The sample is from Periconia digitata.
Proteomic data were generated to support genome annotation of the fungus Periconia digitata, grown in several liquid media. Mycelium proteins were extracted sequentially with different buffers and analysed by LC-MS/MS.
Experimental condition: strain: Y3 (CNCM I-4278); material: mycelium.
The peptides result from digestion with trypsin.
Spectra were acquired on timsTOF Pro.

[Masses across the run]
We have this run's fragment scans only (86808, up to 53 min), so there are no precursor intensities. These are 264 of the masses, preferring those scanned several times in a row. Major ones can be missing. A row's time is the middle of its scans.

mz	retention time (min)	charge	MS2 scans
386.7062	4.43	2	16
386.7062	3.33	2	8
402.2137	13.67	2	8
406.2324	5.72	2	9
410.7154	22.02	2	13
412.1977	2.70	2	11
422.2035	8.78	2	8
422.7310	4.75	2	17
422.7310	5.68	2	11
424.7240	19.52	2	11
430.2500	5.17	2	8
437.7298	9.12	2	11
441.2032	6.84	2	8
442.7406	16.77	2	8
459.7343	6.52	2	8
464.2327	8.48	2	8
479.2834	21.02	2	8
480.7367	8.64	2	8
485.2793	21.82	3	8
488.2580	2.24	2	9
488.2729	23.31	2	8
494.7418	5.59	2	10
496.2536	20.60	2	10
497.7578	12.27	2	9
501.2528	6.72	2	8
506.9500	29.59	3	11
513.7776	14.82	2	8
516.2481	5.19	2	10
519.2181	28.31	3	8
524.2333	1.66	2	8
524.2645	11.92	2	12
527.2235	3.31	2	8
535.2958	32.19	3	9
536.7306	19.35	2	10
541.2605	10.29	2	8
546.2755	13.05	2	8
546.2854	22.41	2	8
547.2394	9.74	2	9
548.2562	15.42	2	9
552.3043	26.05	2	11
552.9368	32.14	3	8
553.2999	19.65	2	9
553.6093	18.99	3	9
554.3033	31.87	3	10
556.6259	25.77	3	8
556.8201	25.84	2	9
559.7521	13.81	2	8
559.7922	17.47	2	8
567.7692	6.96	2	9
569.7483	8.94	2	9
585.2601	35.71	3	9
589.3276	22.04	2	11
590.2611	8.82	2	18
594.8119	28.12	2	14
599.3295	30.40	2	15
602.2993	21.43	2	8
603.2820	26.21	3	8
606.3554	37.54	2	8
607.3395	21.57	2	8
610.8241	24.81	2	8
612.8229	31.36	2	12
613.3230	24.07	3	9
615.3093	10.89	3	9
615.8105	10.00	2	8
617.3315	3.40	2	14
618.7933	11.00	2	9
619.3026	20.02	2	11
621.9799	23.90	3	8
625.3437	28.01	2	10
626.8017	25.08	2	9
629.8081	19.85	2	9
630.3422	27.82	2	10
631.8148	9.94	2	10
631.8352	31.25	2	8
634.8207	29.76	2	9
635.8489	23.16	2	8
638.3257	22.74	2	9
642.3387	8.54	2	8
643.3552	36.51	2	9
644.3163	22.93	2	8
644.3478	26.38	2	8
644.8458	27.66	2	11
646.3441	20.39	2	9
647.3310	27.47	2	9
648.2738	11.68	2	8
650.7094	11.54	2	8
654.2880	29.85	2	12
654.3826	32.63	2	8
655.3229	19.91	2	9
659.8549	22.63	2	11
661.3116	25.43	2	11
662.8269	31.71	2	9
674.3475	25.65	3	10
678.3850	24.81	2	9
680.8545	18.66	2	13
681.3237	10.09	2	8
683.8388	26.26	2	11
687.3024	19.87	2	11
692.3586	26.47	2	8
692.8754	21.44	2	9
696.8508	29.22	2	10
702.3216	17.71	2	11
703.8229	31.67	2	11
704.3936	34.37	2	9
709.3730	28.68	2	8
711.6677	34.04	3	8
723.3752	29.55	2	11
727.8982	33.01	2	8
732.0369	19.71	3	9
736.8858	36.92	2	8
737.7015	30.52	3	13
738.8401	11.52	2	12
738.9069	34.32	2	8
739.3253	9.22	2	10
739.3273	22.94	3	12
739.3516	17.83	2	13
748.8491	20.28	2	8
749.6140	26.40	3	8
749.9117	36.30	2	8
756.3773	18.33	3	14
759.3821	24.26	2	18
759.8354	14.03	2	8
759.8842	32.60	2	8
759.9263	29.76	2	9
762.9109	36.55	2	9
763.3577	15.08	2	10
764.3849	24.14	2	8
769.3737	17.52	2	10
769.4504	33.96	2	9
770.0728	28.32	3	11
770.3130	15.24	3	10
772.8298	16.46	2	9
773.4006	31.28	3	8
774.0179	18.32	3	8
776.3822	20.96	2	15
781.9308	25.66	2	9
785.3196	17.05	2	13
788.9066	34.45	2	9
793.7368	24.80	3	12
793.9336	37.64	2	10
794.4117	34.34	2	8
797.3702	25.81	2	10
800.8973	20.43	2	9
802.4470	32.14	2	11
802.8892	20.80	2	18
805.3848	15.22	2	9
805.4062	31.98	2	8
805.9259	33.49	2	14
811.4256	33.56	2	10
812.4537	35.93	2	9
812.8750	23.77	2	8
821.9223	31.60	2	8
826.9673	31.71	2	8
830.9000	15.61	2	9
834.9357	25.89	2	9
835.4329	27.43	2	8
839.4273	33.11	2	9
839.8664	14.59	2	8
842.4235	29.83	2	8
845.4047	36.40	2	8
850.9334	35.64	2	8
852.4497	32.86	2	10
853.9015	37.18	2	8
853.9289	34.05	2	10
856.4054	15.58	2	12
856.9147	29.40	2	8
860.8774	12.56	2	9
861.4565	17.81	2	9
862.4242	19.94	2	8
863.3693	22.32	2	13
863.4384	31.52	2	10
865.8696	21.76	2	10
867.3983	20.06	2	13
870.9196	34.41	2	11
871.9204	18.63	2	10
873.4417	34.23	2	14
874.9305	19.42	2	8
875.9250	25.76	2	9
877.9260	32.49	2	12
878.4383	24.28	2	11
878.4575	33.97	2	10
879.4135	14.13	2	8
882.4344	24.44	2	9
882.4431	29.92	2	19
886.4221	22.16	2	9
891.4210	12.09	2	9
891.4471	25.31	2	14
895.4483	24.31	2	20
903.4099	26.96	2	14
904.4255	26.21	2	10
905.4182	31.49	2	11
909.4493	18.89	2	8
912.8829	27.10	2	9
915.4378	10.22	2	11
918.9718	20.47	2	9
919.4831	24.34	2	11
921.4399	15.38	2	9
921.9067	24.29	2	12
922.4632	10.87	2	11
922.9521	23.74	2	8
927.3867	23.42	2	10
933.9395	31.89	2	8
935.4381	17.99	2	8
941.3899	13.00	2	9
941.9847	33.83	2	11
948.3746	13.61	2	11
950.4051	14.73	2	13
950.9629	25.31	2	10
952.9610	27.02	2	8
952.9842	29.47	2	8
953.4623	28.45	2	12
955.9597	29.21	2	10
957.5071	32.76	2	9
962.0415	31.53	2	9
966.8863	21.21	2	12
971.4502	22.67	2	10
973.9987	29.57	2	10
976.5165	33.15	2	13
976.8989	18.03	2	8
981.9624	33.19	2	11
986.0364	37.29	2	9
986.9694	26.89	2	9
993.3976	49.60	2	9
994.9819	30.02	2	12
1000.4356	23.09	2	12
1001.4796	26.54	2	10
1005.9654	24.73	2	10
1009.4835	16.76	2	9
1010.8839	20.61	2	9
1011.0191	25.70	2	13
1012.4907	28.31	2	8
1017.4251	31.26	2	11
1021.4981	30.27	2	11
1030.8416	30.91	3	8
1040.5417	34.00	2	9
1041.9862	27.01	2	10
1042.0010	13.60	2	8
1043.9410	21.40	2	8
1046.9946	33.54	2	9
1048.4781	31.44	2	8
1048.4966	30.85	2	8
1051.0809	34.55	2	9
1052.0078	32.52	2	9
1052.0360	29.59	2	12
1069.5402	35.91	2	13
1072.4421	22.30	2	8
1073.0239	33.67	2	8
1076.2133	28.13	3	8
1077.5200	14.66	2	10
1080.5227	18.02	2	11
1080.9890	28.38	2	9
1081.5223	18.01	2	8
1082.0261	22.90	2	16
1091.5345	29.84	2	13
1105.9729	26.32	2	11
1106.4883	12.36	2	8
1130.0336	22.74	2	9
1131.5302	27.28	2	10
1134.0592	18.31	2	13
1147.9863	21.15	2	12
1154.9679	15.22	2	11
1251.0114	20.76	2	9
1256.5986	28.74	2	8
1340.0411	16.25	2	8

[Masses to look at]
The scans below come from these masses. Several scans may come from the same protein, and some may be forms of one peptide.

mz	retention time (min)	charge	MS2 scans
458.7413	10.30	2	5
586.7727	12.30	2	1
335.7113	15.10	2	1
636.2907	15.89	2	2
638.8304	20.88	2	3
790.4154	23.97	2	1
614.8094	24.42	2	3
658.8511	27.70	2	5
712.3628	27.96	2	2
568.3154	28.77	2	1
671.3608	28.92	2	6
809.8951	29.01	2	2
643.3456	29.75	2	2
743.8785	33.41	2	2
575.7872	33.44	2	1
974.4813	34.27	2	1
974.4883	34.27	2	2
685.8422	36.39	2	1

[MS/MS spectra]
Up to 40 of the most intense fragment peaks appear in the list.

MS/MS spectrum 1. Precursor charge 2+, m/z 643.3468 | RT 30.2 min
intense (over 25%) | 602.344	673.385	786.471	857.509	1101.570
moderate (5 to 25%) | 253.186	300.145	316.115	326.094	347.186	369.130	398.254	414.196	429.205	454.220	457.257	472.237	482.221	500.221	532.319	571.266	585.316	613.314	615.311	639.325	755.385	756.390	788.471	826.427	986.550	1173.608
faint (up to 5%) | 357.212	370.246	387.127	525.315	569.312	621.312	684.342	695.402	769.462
Sequence: LADEALAAAIEAK
Match probability: 0.99
From: Uncharacterized protein (PDIGIT_LOCUS951, A0A9W4XDK4)
Ion assignments:
ion	m/z
y(7)	673.385
y(11)	1101.570
y(8)	786.471
y(6)	602.344
y(9)	857.509
y(10)	986.550
b(9)	826.427
internal-ADE	316.115
y(3)	347.186
y(6)-NH3	585.316
b(5)-H2O	482.221
b(6)	613.314
b(8)	755.385
b(4)	429.205

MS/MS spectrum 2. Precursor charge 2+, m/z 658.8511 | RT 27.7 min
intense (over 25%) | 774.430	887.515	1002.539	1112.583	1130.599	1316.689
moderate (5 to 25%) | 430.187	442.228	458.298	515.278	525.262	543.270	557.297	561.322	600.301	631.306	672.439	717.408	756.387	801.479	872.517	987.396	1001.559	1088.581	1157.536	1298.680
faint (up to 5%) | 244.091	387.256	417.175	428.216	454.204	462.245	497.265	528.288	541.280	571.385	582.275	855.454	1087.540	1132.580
Sequence: VESEAETLAVLR
Match probability: 0.90
From: Uncharacterized protein (PDIGIT_LOCUS951, A0A9W4XDK4)
Ion assignments:
ion	m/z
y(10)	1088.581
y(8)	872.517
y(7)	801.479
y(6)	672.439
y(9)	1001.559
y(5)	571.385

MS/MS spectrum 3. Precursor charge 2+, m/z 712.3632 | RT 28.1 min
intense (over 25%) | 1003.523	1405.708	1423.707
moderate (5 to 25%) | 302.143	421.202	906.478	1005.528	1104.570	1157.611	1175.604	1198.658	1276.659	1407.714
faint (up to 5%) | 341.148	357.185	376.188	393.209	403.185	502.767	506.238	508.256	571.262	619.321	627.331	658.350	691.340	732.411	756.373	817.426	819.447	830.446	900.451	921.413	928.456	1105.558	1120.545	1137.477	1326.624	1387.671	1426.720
Sequence: FTATPSSLIEETK
Match probability: 0.99
From: Peptidase M3A/M3B catalytic domain-containing protein (PDIGIT_LOCUS10210, A0A9W4XX57)
Ion assignments:
ion	m/z
y(9)	1003.523
y(10)	1104.570
y(11)	1175.604
b(4)	421.202
y(11)-H2O	1157.611
y(8)	906.478
b(3)-H2O	302.143
y(12)	1276.659
a(4)	393.209
y(4)	506.238
y(6)	732.411
y(5)	619.321
y(7)	819.447
internal-PSSLIE	627.331

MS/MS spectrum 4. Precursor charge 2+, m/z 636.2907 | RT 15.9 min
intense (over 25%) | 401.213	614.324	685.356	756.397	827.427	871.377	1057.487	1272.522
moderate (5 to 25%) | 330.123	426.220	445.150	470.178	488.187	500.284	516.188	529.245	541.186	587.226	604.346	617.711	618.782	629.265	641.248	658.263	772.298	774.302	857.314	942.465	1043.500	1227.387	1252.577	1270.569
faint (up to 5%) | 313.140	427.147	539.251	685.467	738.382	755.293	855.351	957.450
Sequence: DVDDAAANVPER
Match probability: 0.99
From: Uncharacterized protein (PDIGIT_LOCUS951, A0A9W4XDK4)
Ion assignments:
ion	m/z
y(7)	756.397
y(10)	1057.487
y(6)	685.356
y(8)	827.427
y(3)	401.213
y(5)	614.324
b(9)	871.377
y(9)	942.465
b(5)	516.188
b(6)	587.226
b(4)	445.150
b(7)	658.263
b(8)	772.298
b(3)	330.123
y(4)	500.284
y(10)²⁺	529.245
y(7)-H2O	738.382
b(8)-NH3	755.293
b(4)-H2O	427.147

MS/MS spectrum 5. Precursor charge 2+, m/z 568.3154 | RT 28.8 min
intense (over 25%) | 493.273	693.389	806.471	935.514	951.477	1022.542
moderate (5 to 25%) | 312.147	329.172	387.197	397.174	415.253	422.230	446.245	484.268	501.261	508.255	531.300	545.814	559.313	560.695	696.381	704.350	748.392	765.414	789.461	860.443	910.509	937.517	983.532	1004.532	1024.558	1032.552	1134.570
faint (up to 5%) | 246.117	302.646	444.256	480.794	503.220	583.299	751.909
Sequence: LSEISIAFQK
Match probability: 0.98
From: Peptidase M3A/M3B catalytic domain-containing protein (PDIGIT_LOCUS10210, A0A9W4XX57)
Ion assignments:
ion	m/z
y(6)	693.389
y(8)	935.514
y(9)	1022.542
y(7)	806.471
y(4)	493.273
b(7)-H2O	696.381
y(9)-H2O	1004.532
precursor-H2O²⁺	559.313

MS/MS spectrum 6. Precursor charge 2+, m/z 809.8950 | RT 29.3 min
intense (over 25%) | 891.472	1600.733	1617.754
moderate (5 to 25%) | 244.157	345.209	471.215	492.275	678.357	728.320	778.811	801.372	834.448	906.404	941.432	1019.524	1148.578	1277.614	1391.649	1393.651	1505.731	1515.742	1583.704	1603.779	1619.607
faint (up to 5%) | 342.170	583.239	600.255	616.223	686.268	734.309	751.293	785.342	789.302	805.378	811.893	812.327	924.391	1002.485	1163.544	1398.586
Sequence: NLNEEQGGVWFTPK
Match probability: 0.99
From: Peptidase M3A/M3B catalytic domain-containing protein (PDIGIT_LOCUS10210, A0A9W4XX57)
Ion assignments:
ion	m/z
y(8)	891.472
y(9)	1019.524
y(5)	678.357
y(7)	834.448
y(10)	1148.578
y(12)	1391.649
precursor-NH3²⁺	801.372
b(9)	941.432
b(4)	471.215
y(11)	1277.614
b(6)	728.320
y(4)	492.275
y(3)	345.209
b(5)-NH3	583.239
b(7)	785.342
b(9)-NH3	924.391
b(5)	600.255
y(9)-NH3	1002.485

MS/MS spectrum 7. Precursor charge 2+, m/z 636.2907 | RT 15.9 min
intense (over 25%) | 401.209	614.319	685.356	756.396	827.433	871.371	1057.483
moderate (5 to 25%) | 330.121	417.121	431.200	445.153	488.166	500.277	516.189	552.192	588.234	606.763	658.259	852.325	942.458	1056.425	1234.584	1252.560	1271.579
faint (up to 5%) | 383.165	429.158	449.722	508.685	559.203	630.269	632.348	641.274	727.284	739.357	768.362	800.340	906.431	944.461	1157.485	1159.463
Same precursor as scan 4 and at about the same time. Recurring here: that scan's y(3), y(4), y(5), y(6), y(7), y(8), y(9) and y(10).
Sequence: DVDDAAANVPER
Match probability: 0.99
From: Uncharacterized protein (PDIGIT_LOCUS951, A0A9W4XDK4)
Ion assignments:
ion	m/z
y(7)	756.396
y(6)	685.356
y(10)	1057.483
y(5)	614.319
y(8)	827.433
y(3)	401.209
b(9)	871.371
precursor	1271.579
y(9)	942.458
b(5)	516.189
b(7)	658.259
y(4)	500.277
b(4)	445.153
a(7)	630.269
y(7)-NH3	739.357

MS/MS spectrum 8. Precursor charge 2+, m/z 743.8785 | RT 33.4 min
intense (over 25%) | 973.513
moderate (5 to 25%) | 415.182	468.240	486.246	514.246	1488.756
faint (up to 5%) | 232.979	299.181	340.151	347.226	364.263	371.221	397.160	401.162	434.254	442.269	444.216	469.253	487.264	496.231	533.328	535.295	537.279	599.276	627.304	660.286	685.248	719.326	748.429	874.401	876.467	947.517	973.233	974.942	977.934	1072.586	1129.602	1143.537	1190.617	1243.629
Sequence: ELDGVPEDVVSSLK
Match probability: 0.99
From: Peptidase M3A/M3B catalytic domain-containing protein (PDIGIT_LOCUS10210, A0A9W4XX57)
Ion assignments:
ion	m/z
y(9)	973.513
b(5)	514.246
b(4)	415.182
b(5)-H2O	496.231
y(5)	533.328
y(11)	1129.602
y(8)	876.467
y(10)	1072.586
b(3)-H2O	340.151
y(3)	347.226
y(9)²⁺	487.264
y(4)	434.254

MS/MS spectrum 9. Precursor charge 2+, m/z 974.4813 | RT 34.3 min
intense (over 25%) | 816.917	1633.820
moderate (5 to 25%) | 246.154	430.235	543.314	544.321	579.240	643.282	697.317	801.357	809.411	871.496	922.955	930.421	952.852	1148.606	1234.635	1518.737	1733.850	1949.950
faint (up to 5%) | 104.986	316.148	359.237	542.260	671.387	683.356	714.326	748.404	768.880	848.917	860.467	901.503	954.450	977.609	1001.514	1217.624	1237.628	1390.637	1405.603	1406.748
Sequence: DVTPETASFENTILPSAR
Match probability: 0.99
From: Peptidase M3A/M3B catalytic domain-containing protein (PDIGIT_LOCUS10210, A0A9W4XX57)
Ion assignments:
ion	m/z
y(15)²⁺	816.917
b(8)	801.357
y(16)	1733.850
y(5)	543.314
y(4)	430.235
y(8)	871.496
b(6)	643.282
y(11)	1234.635
b(9)-H2O	930.421
y(2)	246.154
b(14)	1518.737
b(3)	316.148
b(7)	714.326
y(11)-NH3	1217.624
y(13)	1406.748

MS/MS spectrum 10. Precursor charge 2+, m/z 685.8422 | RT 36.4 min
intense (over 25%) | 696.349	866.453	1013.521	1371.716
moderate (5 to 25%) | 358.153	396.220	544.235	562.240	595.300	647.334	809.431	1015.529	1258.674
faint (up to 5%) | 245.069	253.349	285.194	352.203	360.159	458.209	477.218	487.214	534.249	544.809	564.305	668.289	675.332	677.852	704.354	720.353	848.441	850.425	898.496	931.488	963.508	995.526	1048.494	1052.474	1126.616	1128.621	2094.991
Sequence: EDIFGLTDAVYK
Match probability: 0.99
From: Peptidase M3A/M3B catalytic domain-containing protein (PDIGIT_LOCUS10210, A0A9W4XX57)
Ion assignments:
ion	m/z
y(8)	866.453
y(9)	1013.521
y(6)	696.349
y(7)	809.431
b(3)	358.153
y(5)	595.300
y(7)-H2O²⁺	396.220
b(5)-H2O	544.235
a(6)	647.334
b(5)	562.240
y(10)	1126.616
a(5)	534.249
b(6)	675.332
y(9)-H2O	995.526
b(4)-H2O	487.214
y(8)-H2O	848.441

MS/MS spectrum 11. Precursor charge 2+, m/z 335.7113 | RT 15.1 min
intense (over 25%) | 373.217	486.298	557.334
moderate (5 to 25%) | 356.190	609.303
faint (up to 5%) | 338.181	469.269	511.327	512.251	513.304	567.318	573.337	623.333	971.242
Sequence: not identified

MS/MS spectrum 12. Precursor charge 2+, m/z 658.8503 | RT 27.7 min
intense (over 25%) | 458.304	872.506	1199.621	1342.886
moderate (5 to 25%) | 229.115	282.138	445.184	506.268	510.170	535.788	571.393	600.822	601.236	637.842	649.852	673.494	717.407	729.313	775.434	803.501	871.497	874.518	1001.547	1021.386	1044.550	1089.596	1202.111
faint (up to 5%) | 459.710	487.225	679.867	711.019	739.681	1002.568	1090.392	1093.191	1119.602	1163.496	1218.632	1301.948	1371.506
Sequence: VESEAETLAVLR
Match probability: 0.90
From: Uncharacterized protein (PDIGIT_LOCUS951, A0A9W4XDK4)
Ion assignments:
ion	m/z
y(8)	872.506
y(4)	458.304
y(11)-H2O	1199.621
y(9)	1001.547
y(10)-H2O²⁺	535.788
b(2)	229.115
b(4)	445.184

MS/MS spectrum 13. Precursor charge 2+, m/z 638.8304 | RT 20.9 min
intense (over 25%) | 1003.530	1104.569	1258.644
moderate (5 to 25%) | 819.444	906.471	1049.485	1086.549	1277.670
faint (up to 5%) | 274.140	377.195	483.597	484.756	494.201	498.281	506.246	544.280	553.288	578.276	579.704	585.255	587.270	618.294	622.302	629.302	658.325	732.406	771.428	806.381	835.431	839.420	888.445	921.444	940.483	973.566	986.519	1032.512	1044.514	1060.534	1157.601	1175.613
Relative to scan 3, this peptide measures about 147.07 Da lighter. The peaks in common include that scan's y(4), y(6), y(7), y(8), y(9), y(10) and y(11). Moved by the same mass: that scan's b(4) to 274.140 (b(3) here).
Sequence: TATPSSLIEETK
Match probability: 0.99
From: Peptidase M3A/M3B catalytic domain-containing protein (PDIGIT_LOCUS10210, A0A9W4XX57)
Ion assignments:
ion	m/z
y(9)	1003.530
y(10)	1104.569
y(10)-H2O	1086.549
y(8)	906.471
y(7)	819.444
y(10)-NH3²⁺	544.280
y(6)	732.406
y(4)	506.246
y(9)-NH3	986.519
b(8)	771.428
y(11)	1175.613
y(11)-H2O	1157.601
b(3)	274.140

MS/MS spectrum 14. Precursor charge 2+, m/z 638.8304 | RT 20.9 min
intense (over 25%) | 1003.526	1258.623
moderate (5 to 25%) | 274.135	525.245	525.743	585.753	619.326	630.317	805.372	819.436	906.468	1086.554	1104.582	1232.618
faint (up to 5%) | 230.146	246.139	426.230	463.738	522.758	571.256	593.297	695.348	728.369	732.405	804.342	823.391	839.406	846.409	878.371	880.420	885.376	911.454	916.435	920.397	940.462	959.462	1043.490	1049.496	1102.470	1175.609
The same precursor as scan 13 and at about the same time. Shared peaks include scan 13's b(3), y(6), y(7), y(8), y(9), y(10) and y(11).
Sequence: TATPSSLIEETK
Match probability: 0.99
From: Peptidase M3A/M3B catalytic domain-containing protein (PDIGIT_LOCUS10210, A0A9W4XX57)
Ion assignments:
ion	m/z
y(9)	1003.526
y(10)	1104.582
y(8)	906.468
y(10)-H2O	1086.554
y(7)	819.436
precursor-NH3²⁺	630.317
y(5)	619.326
b(3)	274.135
y(11)	1175.609
y(6)	732.405
a(3)	246.139
y(2)-H2O	230.146

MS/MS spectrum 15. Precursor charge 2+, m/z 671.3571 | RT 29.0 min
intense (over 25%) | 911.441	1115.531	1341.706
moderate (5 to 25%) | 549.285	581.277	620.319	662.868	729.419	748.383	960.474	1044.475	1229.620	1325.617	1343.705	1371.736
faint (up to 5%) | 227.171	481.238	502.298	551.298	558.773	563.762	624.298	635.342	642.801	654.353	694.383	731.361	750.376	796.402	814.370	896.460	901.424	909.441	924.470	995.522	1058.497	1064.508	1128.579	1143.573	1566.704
Sequence: IIGFYQAVSTDK
Match probability: 0.99
From: Peptidase M3A/M3B catalytic domain-containing protein (PDIGIT_LOCUS10210, A0A9W4XX57)
Ion assignments:
ion	m/z
y(10)	1115.531
y(8)	911.441
y(7)	748.383
y(5)	549.285
y(6)	620.319
y(7)-NH3	731.361
y(9)	1058.497
b(2)	227.171
internal-IGFY	481.238

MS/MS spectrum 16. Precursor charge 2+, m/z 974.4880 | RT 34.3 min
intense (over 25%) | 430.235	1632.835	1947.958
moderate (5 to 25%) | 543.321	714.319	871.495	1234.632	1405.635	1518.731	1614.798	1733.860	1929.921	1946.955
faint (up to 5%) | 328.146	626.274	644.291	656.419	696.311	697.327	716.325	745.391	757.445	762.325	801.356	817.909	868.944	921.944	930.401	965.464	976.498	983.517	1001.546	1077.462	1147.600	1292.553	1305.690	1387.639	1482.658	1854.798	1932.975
The same precursor as scan 9 and at about the same time. Shared peaks include that scan's b(7), b(8), b(14), y(4), y(5), y(8), y(11) and y(16).
Sequence: DVTPETASFENTILPSAR
Match probability: 0.99
From: Peptidase M3A/M3B catalytic domain-containing protein (PDIGIT_LOCUS10210, A0A9W4XX57)
Ion assignments:
ion	m/z
y(15)	1632.835
precursor	1947.958
y(4)	430.235
y(16)	1733.860
y(5)	543.321
y(11)	1234.632
y(15)-H2O	1614.798
b(13)	1405.635
b(7)	714.319
b(14)	1518.731
y(8)	871.495
y(7)	757.445
y(12)	1305.690
b(13)-H2O	1387.639
b(8)	801.356
internal-TPE	328.146
b(9)-H2O	930.401
precursor-H2O²⁺	965.464
y(10)	1147.600
b(10)	1077.462
b(12)	1292.553
y(9)-NH3	983.517
b(7)-H2O	696.311

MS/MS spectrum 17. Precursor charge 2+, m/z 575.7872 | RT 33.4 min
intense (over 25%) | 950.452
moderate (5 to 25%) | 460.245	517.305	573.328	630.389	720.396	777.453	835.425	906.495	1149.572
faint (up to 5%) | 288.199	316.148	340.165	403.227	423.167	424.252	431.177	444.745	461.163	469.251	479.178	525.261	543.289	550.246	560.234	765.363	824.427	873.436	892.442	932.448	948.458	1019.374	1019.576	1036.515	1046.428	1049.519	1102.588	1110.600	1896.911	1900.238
Sequence: TVDDFLGDLR
Match probability: 0.99
From: Peptidase M3A/M3B catalytic domain-containing protein (PDIGIT_LOCUS10210, A0A9W4XX57)
Ion assignments:
ion	m/z
y(8)	950.452
y(6)	720.396
y(7)	835.425
y(5)	573.328
y(4)	460.245
y(2)	288.199
y(8)-H2O	932.448
y(3)	403.227
y(9)	1049.519
b(5)-H2O	560.234
b(4)	431.177
y(9)²⁺	525.261
b(3)	316.148

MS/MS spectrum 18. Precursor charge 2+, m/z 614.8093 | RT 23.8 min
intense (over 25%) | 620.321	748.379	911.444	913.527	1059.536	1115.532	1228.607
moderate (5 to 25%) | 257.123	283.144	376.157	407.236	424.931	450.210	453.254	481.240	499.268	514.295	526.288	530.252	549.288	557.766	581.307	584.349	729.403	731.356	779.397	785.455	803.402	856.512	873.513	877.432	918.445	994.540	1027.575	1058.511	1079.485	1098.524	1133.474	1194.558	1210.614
Relative to scan 15, the neutral mass is about 113.10 Da lighter. Shared peaks include that scan's y(5), y(6), y(7), y(8), y(9) and y(10).
Sequence: IGFYQAVSTDK
Match probability: 0.99
From: Peptidase M3A/M3B catalytic domain-containing protein (PDIGIT_LOCUS10210, A0A9W4XX57)
Ion assignments:
ion	m/z
y(8)	911.444
precursor	1228.607
y(10)	1115.532
y(7)	748.379
y(6)	620.321
y(9)	1058.511
y(7)-NH3	731.356
y(5)	549.288
b(4)	481.240
b(7)	779.397

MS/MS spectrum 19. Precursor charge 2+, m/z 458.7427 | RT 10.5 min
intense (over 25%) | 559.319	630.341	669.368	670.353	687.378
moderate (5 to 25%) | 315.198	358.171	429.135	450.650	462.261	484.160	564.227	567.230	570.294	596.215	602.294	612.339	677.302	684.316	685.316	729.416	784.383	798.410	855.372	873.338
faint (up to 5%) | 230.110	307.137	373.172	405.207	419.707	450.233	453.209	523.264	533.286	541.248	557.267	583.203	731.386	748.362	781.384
Sequence: TQQPFPAK
Match probability: 0.90
From: Uncharacterized protein (PDIGIT_LOCUS951, A0A9W4XDK4)
Ion assignments:
ion	m/z
y(6)-NH3	670.353
y(5)	559.319
y(6)	687.378
y(3)	315.198
y(7)-NH3	798.410
y(4)	462.261
b(5)	602.294
b(3)	358.171
b(2)	230.110
precursor-NH3²⁺	450.233

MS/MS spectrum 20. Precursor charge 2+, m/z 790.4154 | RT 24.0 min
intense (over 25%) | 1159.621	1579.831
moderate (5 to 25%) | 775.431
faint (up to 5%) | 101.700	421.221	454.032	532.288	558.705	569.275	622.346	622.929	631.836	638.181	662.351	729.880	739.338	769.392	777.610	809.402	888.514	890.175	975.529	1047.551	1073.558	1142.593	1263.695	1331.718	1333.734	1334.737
Compared with scan 3, this peptide measures about 156.10 Da heavier. Shifted by that mass: that scan's y(4) to 662.351 (y(5) here), y(5) to 775.431 (y(6) here), y(6) to 888.514 (y(7) here), y(7) to 975.529 (y(8) here), y(9) to 1159.621 (y(10) here).
Sequence: FTATPSSLIEETKR
Match probability: 0.99
From: Peptidase M3A/M3B catalytic domain-containing protein (PDIGIT_LOCUS10210, A0A9W4XX57)
Ion assignments:
ion	m/z
precursor	1579.831
y(10)	1159.621
y(6)	775.431
y(12)	1331.718
y(8)	975.529
y(10)-NH3	1142.593
y(5)	662.351
b(10)	1047.551
y(7)	888.514

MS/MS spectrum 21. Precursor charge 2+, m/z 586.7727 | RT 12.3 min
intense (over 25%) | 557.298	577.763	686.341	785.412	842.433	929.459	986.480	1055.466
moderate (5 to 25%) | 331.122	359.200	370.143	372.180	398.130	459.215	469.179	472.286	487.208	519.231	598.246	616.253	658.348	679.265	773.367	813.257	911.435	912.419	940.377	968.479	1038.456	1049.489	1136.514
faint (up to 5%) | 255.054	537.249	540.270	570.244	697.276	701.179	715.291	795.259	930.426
Sequence: DAGSGVEPGVER
Match probability: 0.99
From: Uncharacterized protein (PDIGIT_LOCUS951, A0A9W4XDK4)
Ion assignments:
ion	m/z
y(6)	686.341
y(5)	557.298
y(8)	842.433
y(10)	986.480
y(9)	929.459
y(7)	785.412
precursor-H2O²⁺	577.763
b(7)	616.253
b(6)	487.208
a(6)	459.215
y(10)-H2O	968.479
b(7)-H2O	598.246
b(4)	331.122
y(5)-NH3	540.270

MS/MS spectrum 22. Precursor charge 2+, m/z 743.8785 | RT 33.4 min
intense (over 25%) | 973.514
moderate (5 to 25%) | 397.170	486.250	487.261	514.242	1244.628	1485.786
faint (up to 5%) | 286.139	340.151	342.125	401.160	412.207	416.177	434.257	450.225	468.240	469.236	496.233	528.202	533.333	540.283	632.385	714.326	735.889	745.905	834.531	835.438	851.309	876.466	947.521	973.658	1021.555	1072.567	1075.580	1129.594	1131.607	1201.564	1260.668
The same precursor as scan 8 and at about the same time. The peaks in common include scan 8's b(5), y(4), y(5), y(8), y(9), y(9)²⁺, y(10) and y(11).
Sequence: ELDGVPEDVVSSLK
Match probability: 0.99
From: Peptidase M3A/M3B catalytic domain-containing protein (PDIGIT_LOCUS10210, A0A9W4XX57)
Ion assignments:
ion	m/z
y(9)	973.514
a(5)	486.250
b(5)	514.242
y(12)	1244.628
b(4)-H2O	397.170
y(9)²⁺	487.261
b(5)-H2O	496.233
b(3)-H2O	340.151
y(11)	1129.594
y(6)	632.385
y(4)	434.257
y(10)	1072.567
y(8)	876.466
internal-LDG	286.139
internal-PED	342.125
y(5)	533.333

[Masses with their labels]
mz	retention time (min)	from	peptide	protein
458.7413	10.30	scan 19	TQQPFPAK	Uncharacterized protein (A0A9W4XDK4)
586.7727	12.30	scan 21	DAGSGVEPGVER	Uncharacterized protein (A0A9W4XDK4)
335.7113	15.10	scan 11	not assigned	-
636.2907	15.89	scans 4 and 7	DVDDAAANVPER	Uncharacterized protein (A0A9W4XDK4)
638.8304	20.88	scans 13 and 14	TATPSSLIEETK	Peptidase M3A/M3B catalytic domain-containing protein (A0A9W4XX57)
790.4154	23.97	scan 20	FTATPSSLIEETKR	Peptidase M3A/M3B catalytic domain-containing protein (A0A9W4XX57)
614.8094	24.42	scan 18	IGFYQAVSTDK	Peptidase M3A/M3B catalytic domain-containing protein (A0A9W4XX57)
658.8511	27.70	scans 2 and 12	VESEAETLAVLR	Uncharacterized protein (A0A9W4XDK4)
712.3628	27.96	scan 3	FTATPSSLIEETK	Peptidase M3A/M3B catalytic domain-containing protein (A0A9W4XX57)
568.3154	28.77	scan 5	LSEISIAFQK	Peptidase M3A/M3B catalytic domain-containing protein (A0A9W4XX57)
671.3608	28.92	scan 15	IIGFYQAVSTDK	Peptidase M3A/M3B catalytic domain-containing protein (A0A9W4XX57)
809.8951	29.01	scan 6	NLNEEQGGVWFTPK	Peptidase M3A/M3B catalytic domain-containing protein (A0A9W4XX57)
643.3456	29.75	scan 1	LADEALAAAIEAK	Uncharacterized protein (A0A9W4XDK4)
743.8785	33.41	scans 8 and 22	ELDGVPEDVVSSLK	Peptidase M3A/M3B catalytic domain-containing protein (A0A9W4XX57)
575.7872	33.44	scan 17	TVDDFLGDLR	Peptidase M3A/M3B catalytic domain-containing protein (A0A9W4XX57)
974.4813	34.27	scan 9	DVTPETASFENTILPSAR	Peptidase M3A/M3B catalytic domain-containing protein (A0A9W4XX57)
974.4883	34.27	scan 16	DVTPETASFENTILPSAR	Peptidase M3A/M3B catalytic domain-containing protein (A0A9W4XX57)
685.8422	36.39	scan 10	EDIFGLTDAVYK	Peptidase M3A/M3B catalytic domain-containing protein (A0A9W4XX57)

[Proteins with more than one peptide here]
- Scans 1, 2, 4, 7, 12, 19 and 21: 5 peptides of Uncharacterized protein (PDIGIT_LOCUS951, A0A9W4XDK4). These scans cover residues 69-80, 111-122, 136-143, 160-171 and 261-273 of its 435 residues.
- Scans 3, 5, 6, 8, 9, 10, 13, 14, 15, 16, 17, 18, 20 and 22: 11 peptides of Peptidase M3A/M3B catalytic domain-containing protein (PDIGIT_LOCUS10210, A0A9W4XX57). These scans cover residues 20-33, 48-65, 76-87, 111-122, 165-202 and 286-295 of its 723 residues.